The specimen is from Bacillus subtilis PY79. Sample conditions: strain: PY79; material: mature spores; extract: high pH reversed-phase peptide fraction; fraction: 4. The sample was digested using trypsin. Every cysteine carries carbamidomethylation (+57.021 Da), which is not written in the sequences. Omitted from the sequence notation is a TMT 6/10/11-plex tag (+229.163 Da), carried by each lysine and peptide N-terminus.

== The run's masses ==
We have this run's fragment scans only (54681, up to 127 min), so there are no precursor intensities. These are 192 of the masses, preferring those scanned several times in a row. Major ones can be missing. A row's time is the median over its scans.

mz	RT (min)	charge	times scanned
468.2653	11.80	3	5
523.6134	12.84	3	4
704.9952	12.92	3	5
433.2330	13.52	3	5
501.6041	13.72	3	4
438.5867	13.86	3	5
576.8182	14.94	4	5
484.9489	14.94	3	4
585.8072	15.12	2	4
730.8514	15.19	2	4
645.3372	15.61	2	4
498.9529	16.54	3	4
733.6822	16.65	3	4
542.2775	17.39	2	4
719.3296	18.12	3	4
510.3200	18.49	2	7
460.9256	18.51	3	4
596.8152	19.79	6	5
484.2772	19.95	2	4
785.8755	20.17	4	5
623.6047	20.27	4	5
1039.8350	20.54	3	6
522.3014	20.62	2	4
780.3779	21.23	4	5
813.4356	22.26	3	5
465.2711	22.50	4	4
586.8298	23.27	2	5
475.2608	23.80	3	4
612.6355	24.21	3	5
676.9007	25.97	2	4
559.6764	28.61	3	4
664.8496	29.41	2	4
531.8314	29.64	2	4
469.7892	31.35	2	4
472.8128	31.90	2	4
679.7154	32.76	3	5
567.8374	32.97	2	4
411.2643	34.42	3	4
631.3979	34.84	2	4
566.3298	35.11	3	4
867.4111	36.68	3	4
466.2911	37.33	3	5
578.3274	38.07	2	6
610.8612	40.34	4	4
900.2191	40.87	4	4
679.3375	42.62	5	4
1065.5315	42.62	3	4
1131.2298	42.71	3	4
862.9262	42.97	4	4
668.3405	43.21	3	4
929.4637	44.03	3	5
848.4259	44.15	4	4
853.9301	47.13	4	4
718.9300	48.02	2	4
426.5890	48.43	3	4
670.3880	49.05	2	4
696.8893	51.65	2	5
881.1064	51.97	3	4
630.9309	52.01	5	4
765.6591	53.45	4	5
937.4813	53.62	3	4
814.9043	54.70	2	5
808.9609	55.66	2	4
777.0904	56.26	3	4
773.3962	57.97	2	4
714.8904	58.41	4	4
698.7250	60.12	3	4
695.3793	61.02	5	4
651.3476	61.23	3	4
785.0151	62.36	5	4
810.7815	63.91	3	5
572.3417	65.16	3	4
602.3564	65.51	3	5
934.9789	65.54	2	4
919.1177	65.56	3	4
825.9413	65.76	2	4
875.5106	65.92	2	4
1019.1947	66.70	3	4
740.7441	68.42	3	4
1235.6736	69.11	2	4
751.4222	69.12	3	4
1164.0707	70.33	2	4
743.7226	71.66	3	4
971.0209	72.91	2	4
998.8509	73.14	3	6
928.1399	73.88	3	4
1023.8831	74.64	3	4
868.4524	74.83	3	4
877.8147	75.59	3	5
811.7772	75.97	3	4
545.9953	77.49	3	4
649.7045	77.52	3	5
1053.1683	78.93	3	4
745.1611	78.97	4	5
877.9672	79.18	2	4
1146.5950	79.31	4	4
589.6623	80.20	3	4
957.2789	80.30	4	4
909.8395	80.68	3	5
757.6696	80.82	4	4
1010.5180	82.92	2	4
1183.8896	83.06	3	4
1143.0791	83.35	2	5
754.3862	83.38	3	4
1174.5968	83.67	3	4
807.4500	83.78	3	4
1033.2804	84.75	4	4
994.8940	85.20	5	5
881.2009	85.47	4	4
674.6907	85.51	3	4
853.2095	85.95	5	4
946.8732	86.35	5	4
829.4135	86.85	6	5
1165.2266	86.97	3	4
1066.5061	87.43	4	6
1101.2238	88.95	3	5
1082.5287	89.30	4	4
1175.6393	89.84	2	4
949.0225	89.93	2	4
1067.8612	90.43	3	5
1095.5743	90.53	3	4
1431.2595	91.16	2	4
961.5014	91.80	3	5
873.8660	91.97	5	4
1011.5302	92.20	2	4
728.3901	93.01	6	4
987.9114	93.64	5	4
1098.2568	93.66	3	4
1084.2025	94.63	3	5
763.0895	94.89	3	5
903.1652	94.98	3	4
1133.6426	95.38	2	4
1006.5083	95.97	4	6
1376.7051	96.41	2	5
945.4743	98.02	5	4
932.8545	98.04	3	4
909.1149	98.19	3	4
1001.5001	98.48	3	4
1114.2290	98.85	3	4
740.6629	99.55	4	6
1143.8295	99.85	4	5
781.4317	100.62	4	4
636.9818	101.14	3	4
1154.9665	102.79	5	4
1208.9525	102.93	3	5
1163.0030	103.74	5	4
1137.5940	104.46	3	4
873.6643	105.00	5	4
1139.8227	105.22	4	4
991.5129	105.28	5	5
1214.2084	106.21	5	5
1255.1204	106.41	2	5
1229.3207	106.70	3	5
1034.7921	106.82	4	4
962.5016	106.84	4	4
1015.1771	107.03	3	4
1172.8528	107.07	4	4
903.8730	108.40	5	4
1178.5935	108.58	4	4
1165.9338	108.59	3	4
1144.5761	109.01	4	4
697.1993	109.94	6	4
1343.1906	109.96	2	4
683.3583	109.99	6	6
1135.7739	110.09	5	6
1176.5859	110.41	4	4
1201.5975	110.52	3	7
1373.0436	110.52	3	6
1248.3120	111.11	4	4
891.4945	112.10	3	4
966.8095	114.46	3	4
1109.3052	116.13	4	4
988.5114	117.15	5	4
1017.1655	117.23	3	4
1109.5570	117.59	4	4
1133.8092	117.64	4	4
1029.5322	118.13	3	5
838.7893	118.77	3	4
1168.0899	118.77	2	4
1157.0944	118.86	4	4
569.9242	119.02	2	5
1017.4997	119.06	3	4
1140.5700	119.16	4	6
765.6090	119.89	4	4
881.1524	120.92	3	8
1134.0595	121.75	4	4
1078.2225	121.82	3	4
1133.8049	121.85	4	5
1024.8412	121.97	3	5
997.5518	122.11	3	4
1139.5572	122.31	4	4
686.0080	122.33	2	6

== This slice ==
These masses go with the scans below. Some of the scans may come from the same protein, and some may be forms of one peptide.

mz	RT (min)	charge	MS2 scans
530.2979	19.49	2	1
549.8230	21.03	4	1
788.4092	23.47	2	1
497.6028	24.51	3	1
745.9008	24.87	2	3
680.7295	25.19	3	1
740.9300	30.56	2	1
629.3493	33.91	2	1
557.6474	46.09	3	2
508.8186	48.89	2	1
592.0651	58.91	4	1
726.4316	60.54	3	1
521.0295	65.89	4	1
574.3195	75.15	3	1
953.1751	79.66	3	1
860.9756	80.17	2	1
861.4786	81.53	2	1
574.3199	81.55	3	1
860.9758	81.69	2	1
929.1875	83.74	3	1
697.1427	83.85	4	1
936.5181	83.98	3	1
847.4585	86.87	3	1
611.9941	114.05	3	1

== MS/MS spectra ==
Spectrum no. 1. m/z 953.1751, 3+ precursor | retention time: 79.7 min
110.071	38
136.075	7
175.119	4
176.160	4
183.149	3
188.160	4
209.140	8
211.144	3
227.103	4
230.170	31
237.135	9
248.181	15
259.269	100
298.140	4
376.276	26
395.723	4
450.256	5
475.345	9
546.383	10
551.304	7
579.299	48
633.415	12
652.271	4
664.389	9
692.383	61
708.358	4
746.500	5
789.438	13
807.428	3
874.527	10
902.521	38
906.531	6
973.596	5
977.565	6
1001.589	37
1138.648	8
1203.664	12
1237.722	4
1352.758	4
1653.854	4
Proposed sequence: GYEIPIVHVNADDPEACLSAVK picked at isotope +2
Probability correct: 75%
Close rivals: GYEIPIVHVN[+0.9840]ADDPEACLSAVK picked at isotope +1 (20%)
The extra dalton could be deamidation or an isotope peak.
From: 2-oxoglutarate dehydrogenase E1 component (odhA, P23129)
Fragment matches for the first candidate: 110.071 H immonium | 136.075 Y immonium | 183.149 int IP-CO | 209.140 int VH-CO | 211.144 int IP | 227.103 int PE | 230.170 intact tag | 237.135 int VH | 298.140 int PEA | 376.276 y1 | 450.256 b2 | 475.345 y2 | 546.383 y3 | 551.304 a3 | 579.299 b3 | 633.415 y4 | 664.389 a4 | 692.383 b4 | 708.358 y11-H2O(2+) | 746.500 y5 | 789.438 b5 | 874.527 a6 | 902.521 b6 | 906.531 y6 | 973.596 a7 | 977.565 y7 | 1001.589 b7 | 1138.648 b8 | 1203.664 y9 | 1237.722 b9

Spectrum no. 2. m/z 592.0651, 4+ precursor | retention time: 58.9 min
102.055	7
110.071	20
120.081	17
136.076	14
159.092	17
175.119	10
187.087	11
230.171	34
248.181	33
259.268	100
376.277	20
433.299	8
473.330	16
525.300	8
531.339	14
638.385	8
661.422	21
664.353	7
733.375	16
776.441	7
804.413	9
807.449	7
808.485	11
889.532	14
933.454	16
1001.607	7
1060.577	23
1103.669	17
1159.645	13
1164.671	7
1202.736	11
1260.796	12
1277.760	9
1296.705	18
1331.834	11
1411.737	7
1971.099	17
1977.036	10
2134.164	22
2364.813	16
Proposed sequence: TISFEFDHVHDFKER
Probability correct: 99%
From: 2-oxoglutarate dehydrogenase E1 component (odhA, P23129)
Fragment matches: 102.055 E immonium | 110.071 H immonium | 120.081 F immonium | 175.119 y1 | 230.171 intact tag | 531.339 b3 | 661.422 y3 | 807.449 b5 | 808.485 y4 | 1060.577 y6 | 1159.645 y7 | 1296.705 y8 | 1411.737 y9

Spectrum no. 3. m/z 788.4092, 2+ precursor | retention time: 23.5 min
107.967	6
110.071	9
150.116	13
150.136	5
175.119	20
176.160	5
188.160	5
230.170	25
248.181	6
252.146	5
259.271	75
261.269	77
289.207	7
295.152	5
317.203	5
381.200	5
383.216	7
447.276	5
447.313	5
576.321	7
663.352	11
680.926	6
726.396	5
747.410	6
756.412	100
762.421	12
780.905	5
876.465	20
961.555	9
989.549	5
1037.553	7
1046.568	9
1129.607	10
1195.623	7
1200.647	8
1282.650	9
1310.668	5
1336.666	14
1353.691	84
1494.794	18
Proposed sequence: SGTTSVNIGM[+15.9949]AHR
Probability correct: 99%
From: 2-oxoglutarate dehydrogenase E1 component (odhA, P23129)
Fragment matches: 110.071 H immonium | 175.119 y1 | 230.170 intact tag | 289.207 a1 | 295.152 y2-NH3 | 317.203 b1 | 383.216 y3 | 447.276 a3 | 576.321 b4 | 663.352 b5 | 756.412 prec-CH4SO(2+) | 762.421 b6 | 876.465 b7 | 961.555 a8 | 989.549 b8 | 1037.553 y10-CH4SO | 1046.568 b9 | 1129.607 b10-CH4SO | 1195.623 y12-CH4SO | 1200.647 b11-CH4SO

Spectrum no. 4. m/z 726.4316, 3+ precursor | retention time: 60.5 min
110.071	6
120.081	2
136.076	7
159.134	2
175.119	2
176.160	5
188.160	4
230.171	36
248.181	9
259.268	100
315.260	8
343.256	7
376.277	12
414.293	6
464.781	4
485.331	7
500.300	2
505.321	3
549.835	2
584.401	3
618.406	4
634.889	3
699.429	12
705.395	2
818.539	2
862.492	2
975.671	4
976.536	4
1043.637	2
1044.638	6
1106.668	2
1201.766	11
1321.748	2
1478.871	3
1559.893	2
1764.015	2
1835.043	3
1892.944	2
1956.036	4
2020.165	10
Proposed sequence: IAAVDYNPEKLEK
Probability correct: 99%
From: 2,3-dihydro-2,3-dihydroxybenzoate dehydrogenase (dhbA, P39071)
Fragment matches: 136.076 Y immonium | 230.171 intact tag | 315.260 a1 | 343.256 b1 | 376.277 y1 | 414.293 b2 | 485.331 b3 | 505.321 y2 | 584.401 b4 | 618.406 y3 | 699.429 b5 | 862.492 b6 | 975.671 y4 | 976.536 b7 | 1201.766 y6 | 1478.871 y8 | 1559.893 b10 | 1764.015 y11 | 1835.043 y12

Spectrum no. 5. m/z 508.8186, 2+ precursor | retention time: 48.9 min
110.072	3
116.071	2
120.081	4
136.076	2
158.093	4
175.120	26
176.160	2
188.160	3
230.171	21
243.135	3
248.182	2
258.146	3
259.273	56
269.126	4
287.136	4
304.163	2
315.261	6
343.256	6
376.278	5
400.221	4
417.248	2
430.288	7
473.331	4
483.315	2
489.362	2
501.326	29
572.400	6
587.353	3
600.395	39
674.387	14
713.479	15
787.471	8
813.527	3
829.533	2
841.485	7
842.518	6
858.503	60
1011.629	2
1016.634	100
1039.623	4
Proposed sequence: LSAVLER
Probability correct: 99%
From: 2-oxoglutarate dehydrogenase E1 component (odhA, P23129)
Fragment matches: 158.093 y1-NH3 | 175.120 y1 | 230.171 intact tag | 258.146 int SAV | 287.136 y2-NH3 | 304.163 y2 | 315.261 a1 | 343.256 b1 | 400.221 y3-NH3 | 417.248 y3 | 430.288 b2 | 473.331 a3 | 483.315 b3-H2O | 501.326 b3 | 572.400 a4 | 587.353 y5 | 600.395 b4 | 674.387 y6 | 713.479 b5 | 842.518 b6 | 1016.634 prec

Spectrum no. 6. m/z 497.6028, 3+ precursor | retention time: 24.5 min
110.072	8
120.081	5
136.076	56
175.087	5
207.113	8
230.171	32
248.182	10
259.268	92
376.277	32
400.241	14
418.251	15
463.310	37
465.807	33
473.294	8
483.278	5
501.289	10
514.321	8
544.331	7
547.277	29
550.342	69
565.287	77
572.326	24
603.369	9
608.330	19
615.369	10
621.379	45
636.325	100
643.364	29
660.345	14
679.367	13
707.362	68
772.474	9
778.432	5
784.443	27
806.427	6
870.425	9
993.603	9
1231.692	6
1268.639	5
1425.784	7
Proposed sequence: TSM[+15.9949]AAYASSK
Probability correct: 99%
From: 2,3-dihydro-2,3-dihydroxybenzoate dehydrogenase (dhbA, P39071)
Fragment matches: 136.076 Y immonium | 230.171 intact tag | 376.277 y1 | 400.241 b2-H2O | 418.251 b2 | 463.310 y2 | 501.289 b3-CH4SO | 547.277 b3-H2O | 550.342 y3 | 565.287 b3 | 572.326 b4-CH4SO | 603.369 y4-H2O | 608.330 a4 | 621.379 y4 | 636.325 b4 | 643.364 b5-CH4SO | 679.367 a5 | 707.362 b5 | 784.443 y5 | 806.427 b6-CH4SO | 870.425 b6

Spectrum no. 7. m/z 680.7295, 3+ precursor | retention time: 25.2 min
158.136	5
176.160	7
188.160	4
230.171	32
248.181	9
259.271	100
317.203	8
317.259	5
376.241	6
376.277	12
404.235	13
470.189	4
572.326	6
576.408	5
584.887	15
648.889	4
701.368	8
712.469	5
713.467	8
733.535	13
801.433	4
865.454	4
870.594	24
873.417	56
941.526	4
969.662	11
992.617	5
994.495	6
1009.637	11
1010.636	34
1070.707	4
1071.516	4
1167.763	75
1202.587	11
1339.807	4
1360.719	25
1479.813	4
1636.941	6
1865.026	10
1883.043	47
Proposed sequence: SSPAEGDPTVHKK
Probability correct: 99%
From: 2-oxoglutarate dehydrogenase E1 component (odhA, P23129)
Fragment matches: 230.171 intact tag | 317.203 b1 | 376.241 a2 | 376.277 y1 | 404.235 b2 | 470.189 int PAEGD | 572.326 b4 | 701.368 b5 | 733.535 y2 | 870.594 y3 | 873.417 b7 | 969.662 y4 | 1070.707 y5 | 1071.516 b9 | 1167.763 y6 | 1339.807 y8 | 1636.941 y11

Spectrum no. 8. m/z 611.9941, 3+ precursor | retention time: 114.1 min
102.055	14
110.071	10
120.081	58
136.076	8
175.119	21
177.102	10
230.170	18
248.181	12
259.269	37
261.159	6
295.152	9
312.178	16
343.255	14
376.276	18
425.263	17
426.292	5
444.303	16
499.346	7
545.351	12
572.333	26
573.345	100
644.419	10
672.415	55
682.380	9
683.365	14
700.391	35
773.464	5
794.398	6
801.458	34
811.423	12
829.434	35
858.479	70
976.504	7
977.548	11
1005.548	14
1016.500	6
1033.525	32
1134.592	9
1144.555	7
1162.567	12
Proposed sequence: LTEVEGFEQFLHR
Probability correct: 99%
From: 2-oxoglutarate dehydrogenase E1 component (odhA, P23129)
Fragment matches: 102.055 E immonium | 110.071 H immonium | 120.081 F immonium | 175.119 y1 | 230.170 intact tag | 261.159 int FL | 295.152 y2-NH3 | 312.178 y2 | 343.255 b1 | 425.263 y3 | 426.292 b2-H2O | 444.303 b2 | 545.351 a3 | 572.333 y4 | 573.345 b3 | 644.419 a4 | 672.415 b4 | 683.365 y5-NH3 | 700.391 y5 | 773.464 a5 | 801.458 b5 | 811.423 y6-H2O | 829.434 y6 | 858.479 b6 | 976.504 y7 | 977.548 a7 | 1005.548 b7 | 1016.500 y8-NH3 | 1033.525 y8 | 1134.592 b8 | 1144.555 y9-H2O | 1162.567 y9

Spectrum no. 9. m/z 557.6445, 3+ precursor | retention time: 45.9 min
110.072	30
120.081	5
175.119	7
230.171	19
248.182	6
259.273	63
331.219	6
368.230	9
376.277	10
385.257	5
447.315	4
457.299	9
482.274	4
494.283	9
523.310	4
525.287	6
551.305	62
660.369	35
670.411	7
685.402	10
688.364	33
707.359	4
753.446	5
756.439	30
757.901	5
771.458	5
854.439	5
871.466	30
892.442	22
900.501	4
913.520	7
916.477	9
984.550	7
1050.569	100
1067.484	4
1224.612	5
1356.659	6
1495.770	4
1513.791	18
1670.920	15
Proposed sequence: TYGHLNASVNPLR
Probability correct: 99%
From: 2-oxoglutarate dehydrogenase E1 component (odhA, P23129)
Fragment matches: 110.072 H immonium | 175.119 y1 | 230.171 intact tag | 331.219 b1 | 368.230 y3-NH3 | 385.257 y3 | 482.274 y4-NH3 | 494.283 b2 | 523.310 a3 | 551.305 b3 | 660.369 a4 | 685.402 y6 | 688.364 b4 | 756.439 y7 | 1670.920 prec

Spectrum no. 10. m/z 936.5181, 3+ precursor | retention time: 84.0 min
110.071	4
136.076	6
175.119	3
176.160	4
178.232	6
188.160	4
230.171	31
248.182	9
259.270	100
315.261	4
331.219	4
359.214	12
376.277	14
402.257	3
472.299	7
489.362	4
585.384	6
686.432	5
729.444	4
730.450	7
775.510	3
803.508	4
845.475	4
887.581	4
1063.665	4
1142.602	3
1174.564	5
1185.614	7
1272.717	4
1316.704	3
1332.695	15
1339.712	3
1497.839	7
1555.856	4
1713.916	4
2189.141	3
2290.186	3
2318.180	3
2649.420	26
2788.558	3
Proposed sequence: KSELFPLSDYGLTEEEIK with a sodium ion in place of a proton (+21.982 Da); the site is not settled
Probability correct: 40%
Close rivals: other (60%)
From: 2-oxoglutarate dehydrogenase E1 component (odhA, P23129), if the peptide is right
Fragment matches: 136.076 Y immonium | 230.171 intact tag | 376.277 y1 | 402.257 b3(2+) | 489.362 y2 | 729.444 y4-H2O | 775.510 a3 | 803.508 b3 | 1063.665 b5 | 1497.839 b9

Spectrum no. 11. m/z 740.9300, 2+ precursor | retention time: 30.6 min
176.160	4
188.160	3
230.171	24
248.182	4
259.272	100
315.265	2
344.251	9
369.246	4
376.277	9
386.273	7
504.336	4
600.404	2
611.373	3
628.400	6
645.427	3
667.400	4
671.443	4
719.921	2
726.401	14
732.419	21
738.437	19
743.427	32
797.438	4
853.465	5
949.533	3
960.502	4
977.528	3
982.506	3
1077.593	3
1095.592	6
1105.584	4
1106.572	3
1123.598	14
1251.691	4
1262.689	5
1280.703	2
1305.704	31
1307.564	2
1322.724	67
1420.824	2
Proposed sequence: RIEDAYQK
Probability correct: 99%
From: 2-oxoglutarate dehydrogenase E1 component (odhA, P23129)
Fragment matches: 230.171 intact tag | 376.277 y1 | 386.273 b1 | 504.336 y2 | 600.404 a3 | 611.373 b3-NH3 | 628.400 b3 | 667.400 y3 | 726.401 b4-NH3 | 732.419 prec-NH3(2+) | 738.437 y4 | 743.427 b4 | 797.438 b5-NH3 | 853.465 y5 | 949.533 a6 | 960.502 b6-NH3 | 977.528 b6 | 982.506 y6 | 1077.593 a7 | 1095.592 y7 | 1105.584 b7

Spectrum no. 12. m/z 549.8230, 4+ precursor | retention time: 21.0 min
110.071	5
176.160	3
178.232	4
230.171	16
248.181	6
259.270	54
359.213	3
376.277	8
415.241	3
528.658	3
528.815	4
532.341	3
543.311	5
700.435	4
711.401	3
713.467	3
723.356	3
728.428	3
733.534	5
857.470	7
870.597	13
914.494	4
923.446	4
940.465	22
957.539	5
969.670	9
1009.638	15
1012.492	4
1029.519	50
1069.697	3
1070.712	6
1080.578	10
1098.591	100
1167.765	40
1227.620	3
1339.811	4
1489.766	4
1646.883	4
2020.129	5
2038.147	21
Relative to scan 7, this peptide measures about 156.10 Da heavier. Shared peaks include scan 7's y1, y2, y3, y4, y5, y6 and y8. Moved by the same mass: scan 7's b4 to 728.428 (b5 here), b5 to 857.470 (b6 here), b7 to 1029.519 (b8 here), b9 to 1227.620 (b10 here).
Proposed sequence: RSSPAEGDPTVHKK
Probability correct: 99%
From: 2-oxoglutarate dehydrogenase E1 component (odhA, P23129)
Fragment matches: 110.071 H immonium | 230.171 intact tag | 376.277 y1 | 532.341 a3 | 543.311 b3-NH3 | 700.435 a5 | 711.401 b5-NH3 | 728.428 b5 | 733.534 y2 | 857.470 b6 | 870.597 y3 | 914.494 b7 | 969.670 y4 | 1012.492 b8-NH3 | 1029.519 b8 | 1070.712 y5 | 1167.765 y6 | 1227.620 b10 | 1339.811 y8

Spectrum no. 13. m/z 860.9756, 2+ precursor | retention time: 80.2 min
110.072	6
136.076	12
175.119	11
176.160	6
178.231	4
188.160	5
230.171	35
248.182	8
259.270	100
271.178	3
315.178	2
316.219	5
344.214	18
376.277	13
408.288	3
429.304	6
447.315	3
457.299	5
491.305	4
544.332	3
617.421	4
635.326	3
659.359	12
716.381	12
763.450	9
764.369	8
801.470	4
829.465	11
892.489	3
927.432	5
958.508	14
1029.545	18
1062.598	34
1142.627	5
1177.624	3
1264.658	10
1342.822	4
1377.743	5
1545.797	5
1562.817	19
Proposed sequence: NISN[+0.9840]GLEAIQYLR
Probability correct: 99%
From: 2-oxoglutarate dehydrogenase E1 component (odhA, P23129)
Fragment matches: 136.076 Y immonium | 175.119 y1 | 230.171 intact tag | 271.178 y2-NH3 | 316.219 a1 | 344.214 b1 | 429.304 a2 | 457.299 b2 | 544.332 b3 | 659.359 b4 | 716.381 b5 | 763.450 y6 | 801.470 a6 | 829.465 b6 | 892.489 y7 | 958.508 b7 | 1029.545 b8 | 1062.598 y9 | 1142.627 b9 | 1177.624 y10 | 1264.658 y11 | 1377.743 y12

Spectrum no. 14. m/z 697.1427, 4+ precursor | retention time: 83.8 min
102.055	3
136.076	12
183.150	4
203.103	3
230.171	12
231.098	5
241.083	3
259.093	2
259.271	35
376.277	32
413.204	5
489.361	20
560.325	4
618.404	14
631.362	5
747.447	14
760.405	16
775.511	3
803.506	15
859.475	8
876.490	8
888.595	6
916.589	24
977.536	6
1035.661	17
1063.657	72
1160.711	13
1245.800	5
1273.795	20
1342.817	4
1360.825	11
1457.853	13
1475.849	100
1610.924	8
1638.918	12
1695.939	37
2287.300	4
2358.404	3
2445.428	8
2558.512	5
Proposed sequence: KSELFPLSDYGLTEEEIK
Probability correct: 99%
From: 2-oxoglutarate dehydrogenase E1 component (odhA, P23129)
Fragment matches: 102.055 E immonium | 136.076 Y immonium | 203.103 int TE-CO | 230.171 intact tag | 231.098 int TE | 241.083 int EE-H2O | 259.093 int EE | 376.277 y1 | 413.204 int PLSD | 489.361 y2 | 618.404 y3 | 747.447 y4 | 775.511 a3 | 803.506 b3 | 876.490 y5 | 888.595 a4 | 916.589 b4 | 977.536 y6 | 1035.661 a5 | 1063.657 b5 | 1160.711 b6 | 1245.800 a7 | 1273.795 b7 | 1342.817 b8-H2O | 1360.825 b8 | 1457.853 b9-H2O | 1475.849 b9 | 1610.924 a10 | 1638.918 b10 | 1695.939 b11

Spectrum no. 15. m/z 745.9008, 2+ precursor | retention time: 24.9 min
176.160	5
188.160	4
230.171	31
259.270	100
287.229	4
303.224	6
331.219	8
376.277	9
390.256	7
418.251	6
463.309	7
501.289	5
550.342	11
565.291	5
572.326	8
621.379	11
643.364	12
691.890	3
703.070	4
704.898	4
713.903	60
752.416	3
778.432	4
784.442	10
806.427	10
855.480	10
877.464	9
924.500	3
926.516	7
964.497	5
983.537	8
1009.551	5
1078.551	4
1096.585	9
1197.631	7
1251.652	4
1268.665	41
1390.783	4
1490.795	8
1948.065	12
The same neutral mass as scan 6, at another charge and at about the same time. Shared peaks include that scan's b2, b3, y1, y2, y3, y4 and y5.
Proposed sequence: TSM[+15.9949]AAYASSK
Probability correct: 99%
From: 2,3-dihydro-2,3-dihydroxybenzoate dehydrogenase (dhbA, P39071)
Fragment matches: 230.171 intact tag | 303.224 a1 | 331.219 b1 | 376.277 y1 | 390.256 a2 | 418.251 b2 | 463.309 y2 | 501.289 b3-CH4SO | 550.342 y3 | 565.291 b3 | 572.326 b4-CH4SO | 621.379 y4 | 643.364 b5-CH4SO | 713.903 prec-CH4SO(2+) | 784.442 y5 | 806.427 b6-CH4SO | 855.480 y6 | 877.464 b7-CH4SO | 926.516 y7 | 964.497 b8-CH4SO | 1009.551 y8-CH4SO | 1096.585 y9-CH4SO | 1490.795 prec

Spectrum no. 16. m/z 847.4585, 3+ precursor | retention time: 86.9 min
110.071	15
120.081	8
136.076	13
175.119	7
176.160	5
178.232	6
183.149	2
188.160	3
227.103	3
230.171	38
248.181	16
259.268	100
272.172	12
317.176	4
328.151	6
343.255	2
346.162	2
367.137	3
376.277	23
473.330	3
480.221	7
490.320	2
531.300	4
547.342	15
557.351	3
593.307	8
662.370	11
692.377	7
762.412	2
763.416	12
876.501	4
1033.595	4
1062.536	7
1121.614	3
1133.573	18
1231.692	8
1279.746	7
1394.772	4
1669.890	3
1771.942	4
Proposed sequence: DLVPSEGSIGISYGWTGDVK picked at isotope +2
Probability correct: 40%
Close rivals: LIDRHEALRTSFTVVDGEPR (20%); other (40%)
More than one peptide fits the precursor and some of the fragments.
From: 2-oxoglutarate dehydrogenase E1 component (odhA, P23129), if the peptide is right
Fragment matches for the first candidate: 136.076 Y immonium | 230.171 intact tag | 376.277 y1 | 557.351 b3

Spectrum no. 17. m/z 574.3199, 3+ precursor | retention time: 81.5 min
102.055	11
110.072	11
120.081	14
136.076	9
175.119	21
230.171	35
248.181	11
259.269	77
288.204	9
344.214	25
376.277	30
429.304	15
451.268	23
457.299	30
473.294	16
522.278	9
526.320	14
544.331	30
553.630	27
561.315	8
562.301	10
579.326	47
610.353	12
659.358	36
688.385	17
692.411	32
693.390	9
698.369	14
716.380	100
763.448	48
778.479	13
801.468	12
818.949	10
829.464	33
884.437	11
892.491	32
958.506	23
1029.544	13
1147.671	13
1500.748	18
Same neutral mass as scan 13, in a different charge state. Recurring here: scan 13's b4, b5, b6, b7, b8, y1, y6 and y7.
Proposed sequence: NISN[+0.9840]GLEAIQYLR
Probability correct: 99%
From: 2-oxoglutarate dehydrogenase E1 component (odhA, P23129)
Fragment matches: 102.055 E immonium | 136.076 Y immonium | 175.119 y1 | 230.171 intact tag | 288.204 y2 | 344.214 b1 | 429.304 a2 | 451.268 y3 | 457.299 b2 | 526.320 b3-H2O | 544.331 b3 | 561.315 y4-H2O | 562.301 y4-NH3 | 579.326 y4 | 659.358 b4 | 688.385 a5 | 692.411 y5 | 698.369 b5-H2O | 716.380 b5 | 763.448 y6 | 801.468 a6 | 829.464 b6 | 892.491 y7 | 958.506 b7 | 1029.544 b8

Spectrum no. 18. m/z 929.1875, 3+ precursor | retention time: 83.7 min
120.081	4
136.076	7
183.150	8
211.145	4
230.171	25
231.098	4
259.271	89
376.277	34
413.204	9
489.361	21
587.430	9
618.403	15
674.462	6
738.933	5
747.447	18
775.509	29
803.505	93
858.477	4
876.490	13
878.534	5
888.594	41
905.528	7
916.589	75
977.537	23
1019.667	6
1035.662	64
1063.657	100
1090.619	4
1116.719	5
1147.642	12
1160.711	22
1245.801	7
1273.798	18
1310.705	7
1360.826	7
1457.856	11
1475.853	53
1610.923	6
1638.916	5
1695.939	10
Same neutral mass as scan 14, in a different charge state and at about the same time. Recurring here: that scan's b10, b11, y1, y2, y3, y4, y5 and y6.
Proposed sequence: KSELFPLSDYGLTEEEIK
Probability correct: 99%
From: 2-oxoglutarate dehydrogenase E1 component (odhA, P23129)
Fragment matches: 120.081 F immonium | 136.076 Y immonium | 183.150 int PL-CO | 211.145 int PL | 230.171 intact tag | 231.098 int TE | 376.277 y1 | 413.204 int PLSD | 489.361 y2 | 587.430 b1 | 618.403 y3 | 674.462 b2 | 747.447 y4 | 775.509 a3 | 803.505 b3 | 858.477 y5-H2O | 876.490 y5 | 888.594 a4 | 916.589 b4 | 977.537 y6 | 1035.662 a5 | 1063.657 b5 | 1090.619 y7 | 1147.642 y8 | 1160.711 b6 | 1245.801 a7 | 1273.798 b7 | 1310.705 y9 | 1360.826 b8 | 1457.856 b9-H2O | 1475.853 b9 | 1610.923 a10 | 1638.916 b10 | 1695.939 b11

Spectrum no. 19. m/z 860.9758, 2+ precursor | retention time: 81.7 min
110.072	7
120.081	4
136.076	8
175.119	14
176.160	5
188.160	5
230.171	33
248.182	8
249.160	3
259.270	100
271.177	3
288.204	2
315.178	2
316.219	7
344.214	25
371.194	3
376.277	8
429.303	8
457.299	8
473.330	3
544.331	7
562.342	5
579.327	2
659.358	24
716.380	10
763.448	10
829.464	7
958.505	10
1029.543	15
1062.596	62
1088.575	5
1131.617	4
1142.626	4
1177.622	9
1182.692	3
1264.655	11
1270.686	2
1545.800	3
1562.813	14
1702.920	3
Same precursor as scan 13, but 2 min later. The peaks in common include that scan's b7, b8, b9, y1, y6, y9, y10 and y11.
Proposed sequence: NISN[+0.9840]GLEAIQYLR
Probability correct: 99%
From: 2-oxoglutarate dehydrogenase E1 component (odhA, P23129)
Fragment matches: 136.076 Y immonium | 175.119 y1 | 230.171 intact tag | 271.177 y2-NH3 | 288.204 y2 | 316.219 a1 | 344.214 b1 | 371.194 int GLEA | 429.303 a2 | 457.299 b2 | 544.331 b3 | 579.327 y4 | 659.358 b4 | 716.380 b5 | 763.448 y6 | 829.464 b6 | 958.505 b7 | 1029.543 b8 | 1062.596 y9 | 1142.626 b9 | 1177.622 y10 | 1264.655 y11 | 1270.686 b10

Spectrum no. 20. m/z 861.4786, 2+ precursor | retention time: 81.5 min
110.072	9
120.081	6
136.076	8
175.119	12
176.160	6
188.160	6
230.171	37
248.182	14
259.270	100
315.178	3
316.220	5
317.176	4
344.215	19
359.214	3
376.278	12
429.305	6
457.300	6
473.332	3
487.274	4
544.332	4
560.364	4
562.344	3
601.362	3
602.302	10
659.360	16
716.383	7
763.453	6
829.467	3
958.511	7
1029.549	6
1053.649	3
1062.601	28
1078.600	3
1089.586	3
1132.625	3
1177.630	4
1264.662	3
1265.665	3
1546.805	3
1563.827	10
Proposed sequence: NISN[+0.9840]GLEAIQYLR picked at isotope +1
Probability correct: 90%
From: 2-oxoglutarate dehydrogenase E1 component (odhA, P23129)
Fragment matches: 136.076 Y immonium | 175.119 y1 | 230.171 intact tag | 316.220 a1 | 344.215 b1 | 429.305 a2 | 457.300 b2 | 544.332 b3 | 659.360 b4 | 716.383 b5 | 763.453 y6 | 829.467 b6 | 958.511 b7 | 1029.549 b8 | 1062.601 y9 | 1177.630 y10 | 1264.662 y11 | 1265.665 y11 M+1

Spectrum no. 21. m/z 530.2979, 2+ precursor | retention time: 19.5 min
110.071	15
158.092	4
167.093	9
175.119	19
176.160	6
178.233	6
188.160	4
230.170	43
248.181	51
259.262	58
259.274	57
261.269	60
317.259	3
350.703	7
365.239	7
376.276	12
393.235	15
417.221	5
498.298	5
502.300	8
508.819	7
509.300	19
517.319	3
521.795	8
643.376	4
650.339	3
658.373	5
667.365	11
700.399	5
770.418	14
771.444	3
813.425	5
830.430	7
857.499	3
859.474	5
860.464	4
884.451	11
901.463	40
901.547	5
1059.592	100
Proposed sequence: YHLGANR
Probability correct: 98%
From: 2-oxoglutarate dehydrogenase E1 component (odhA, P23129)
Fragment matches: 110.071 H immonium | 158.092 y1-NH3 | 175.119 y1 | 230.170 intact tag | 350.703 b4(2+) | 365.239 a1 | 393.235 b1 | 417.221 y4 | 502.300 a2 | 643.376 b3 | 650.339 y6-NH3 | 667.365 y6 | 700.399 b4 | 771.444 b5 | 1059.592 prec

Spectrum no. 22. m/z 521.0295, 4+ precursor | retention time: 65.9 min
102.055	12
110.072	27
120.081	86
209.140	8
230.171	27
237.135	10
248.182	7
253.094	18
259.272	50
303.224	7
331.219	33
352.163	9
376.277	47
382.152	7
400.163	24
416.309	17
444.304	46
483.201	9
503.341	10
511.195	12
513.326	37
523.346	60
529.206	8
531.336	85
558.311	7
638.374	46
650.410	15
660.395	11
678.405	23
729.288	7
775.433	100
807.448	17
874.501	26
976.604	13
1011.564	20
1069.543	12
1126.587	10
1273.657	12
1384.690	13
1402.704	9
Proposed sequence: TISFEFDHVHDFK picked at isotope +1
Probability correct: 99%
From: 2-oxoglutarate dehydrogenase E1 component (odhA, P23129)
Fragment matches: 102.055 E immonium | 110.072 H immonium | 120.081 F immonium | 209.140 int HV-CO | 230.171 intact tag | 237.135 int HV | 253.094 int DH | 303.224 a1 | 331.219 b1 | 352.163 int DHV | 376.277 y1 | 400.163 int FDH | 416.309 a2 | 444.304 b2 | 503.341 a3 | 513.326 b3-H2O | 523.346 y2 | 529.206 int EFDH | 531.336 b3 | 638.374 y3 | 650.410 a4 | 660.395 b4-H2O | 678.405 b4 | 775.433 y4 | 807.448 b5 | 874.501 y5 | 1011.564 y6 | 1069.543 b7 | 1126.587 y7 | 1273.657 y8 | 1384.690 y9-H2O | 1402.704 y9

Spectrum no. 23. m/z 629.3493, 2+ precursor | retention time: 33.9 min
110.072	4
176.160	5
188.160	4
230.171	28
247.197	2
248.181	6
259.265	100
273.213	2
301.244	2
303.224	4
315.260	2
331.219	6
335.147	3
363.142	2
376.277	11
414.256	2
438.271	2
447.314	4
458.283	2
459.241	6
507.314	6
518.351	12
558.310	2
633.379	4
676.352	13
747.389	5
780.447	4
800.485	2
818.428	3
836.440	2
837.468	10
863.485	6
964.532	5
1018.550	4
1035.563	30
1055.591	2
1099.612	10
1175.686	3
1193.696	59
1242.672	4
Proposed sequence: TM[+15.9949]FDAAK
Probability correct: 90%
From: Putative carboxypeptidase YodJ (yodJ, O34866)
Fragment matches: 230.171 intact tag | 303.224 a1 | 331.219 b1 | 376.277 y1 | 414.256 b2-CH4SO | 447.314 y2 | 518.351 y3 | 633.379 y4 | 676.352 b4-CH4SO | 747.389 b5-CH4SO | 780.447 y5 | 818.428 b6-CH4SO | 863.485 y6-CH4SO

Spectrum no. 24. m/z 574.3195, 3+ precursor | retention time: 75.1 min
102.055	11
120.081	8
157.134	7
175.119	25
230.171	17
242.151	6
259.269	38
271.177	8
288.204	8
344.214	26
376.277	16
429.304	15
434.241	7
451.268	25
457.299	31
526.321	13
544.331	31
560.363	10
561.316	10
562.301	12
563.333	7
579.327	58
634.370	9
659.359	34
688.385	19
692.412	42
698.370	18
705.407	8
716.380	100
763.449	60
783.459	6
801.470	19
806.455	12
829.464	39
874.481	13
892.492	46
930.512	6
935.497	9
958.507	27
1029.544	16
The same neutral mass as scan 13, at another charge, but 5 min earlier. Recurring here: scan 13's b4, b5, b6, b7, b8, y1, y6 and y7.
Proposed sequence: NISN[+0.9840]GLEAIQYLR
Probability correct: 99%
From: 2-oxoglutarate dehydrogenase E1 component (odhA, P23129)
Fragment matches: 102.055 E immonium | 175.119 y1 | 230.171 intact tag | 242.151 int IQ | 271.177 y2-NH3 | 288.204 y2 | 344.214 b1 | 429.304 a2 | 434.241 y3-NH3 | 451.268 y3 | 457.299 b2 | 526.321 b3-H2O | 544.331 b3 | 561.316 y4-H2O | 562.301 y4-NH3 | 579.327 y4 | 659.359 b4 | 688.385 a5 | 692.412 y5 | 698.370 b5-H2O | 716.380 b5 | 763.449 y6 | 801.470 a6 | 829.464 b6 | 874.481 y7-H2O | 892.492 y7 | 930.512 a7 | 958.507 b7 | 1029.544 b8

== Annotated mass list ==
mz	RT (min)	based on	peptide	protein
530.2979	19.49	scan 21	YHLGANR	odhA
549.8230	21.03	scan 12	RSSPAEGDPTVHKK	odhA
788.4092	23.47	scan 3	SGTTSVNIGM[+15.9949]AHR	odhA
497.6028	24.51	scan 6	TSM[+15.9949]AAYASSK	dhbA
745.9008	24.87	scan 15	TSM[+15.9949]AAYASSK	dhbA
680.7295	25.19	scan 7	SSPAEGDPTVHKK	odhA
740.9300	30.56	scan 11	RIEDAYQK	odhA
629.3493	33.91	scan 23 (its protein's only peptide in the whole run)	TM[+15.9949]FDAAK	yodJ (rests on one peptide)
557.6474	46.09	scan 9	TYGHLNASVNPLR	odhA
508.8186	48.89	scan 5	LSAVLER	odhA
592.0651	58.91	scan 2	TISFEFDHVHDFKER	odhA
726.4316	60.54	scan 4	IAAVDYNPEKLEK	dhbA
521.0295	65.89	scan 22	TISFEFDHVHDFK picked at isotope +1	odhA
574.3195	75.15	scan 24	NISN[+0.9840]GLEAIQYLR	odhA
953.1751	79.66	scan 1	GYEIPIVHVNADDPEACLSAVK picked at isotope +2 (uncertain)	odhA
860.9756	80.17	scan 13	NISN[+0.9840]GLEAIQYLR	odhA
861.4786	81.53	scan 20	NISN[+0.9840]GLEAIQYLR picked at isotope +1	odhA
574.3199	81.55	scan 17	NISN[+0.9840]GLEAIQYLR	odhA
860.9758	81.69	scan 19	NISN[+0.9840]GLEAIQYLR	odhA
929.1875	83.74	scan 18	KSELFPLSDYGLTEEEIK	odhA
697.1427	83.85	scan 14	KSELFPLSDYGLTEEEIK	odhA
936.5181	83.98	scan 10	KSELFPLSDYGLTEEEIK with a sodium ion in place of a proton (+21.982 Da) (unlocalised) (only a guess)	odhA, if the peptide is right
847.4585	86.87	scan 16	DLVPSEGSIGISYGWTGDVK picked at isotope +2 (only a guess)	odhA, if the peptide is right
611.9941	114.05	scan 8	LTEVEGFEQFLHR	odhA

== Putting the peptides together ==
- Scans 1, 2, 3, 5, 7, 8, 9, 11, 12, 13, 14, 17, 18, 19, 20, 21, 22 and 24: 13 peptides of 2-oxoglutarate dehydrogenase E1 component (odhA, P23129). These scans cover residues 87-99, 104-121, 135-147, 153-167, 188-207, 237-249, 297-303, 419-440, 517-524 and 917-930 of its 944 residues. Scans 10 and 16 may belong here too.
- Scans 4, 6 and 15: 2 peptides of 2,3-dihydro-2,3-dihydroxybenzoate dehydrogenase (dhbA, P39071). These scans cover residues 35-47 and 152-161 of its 261 residues.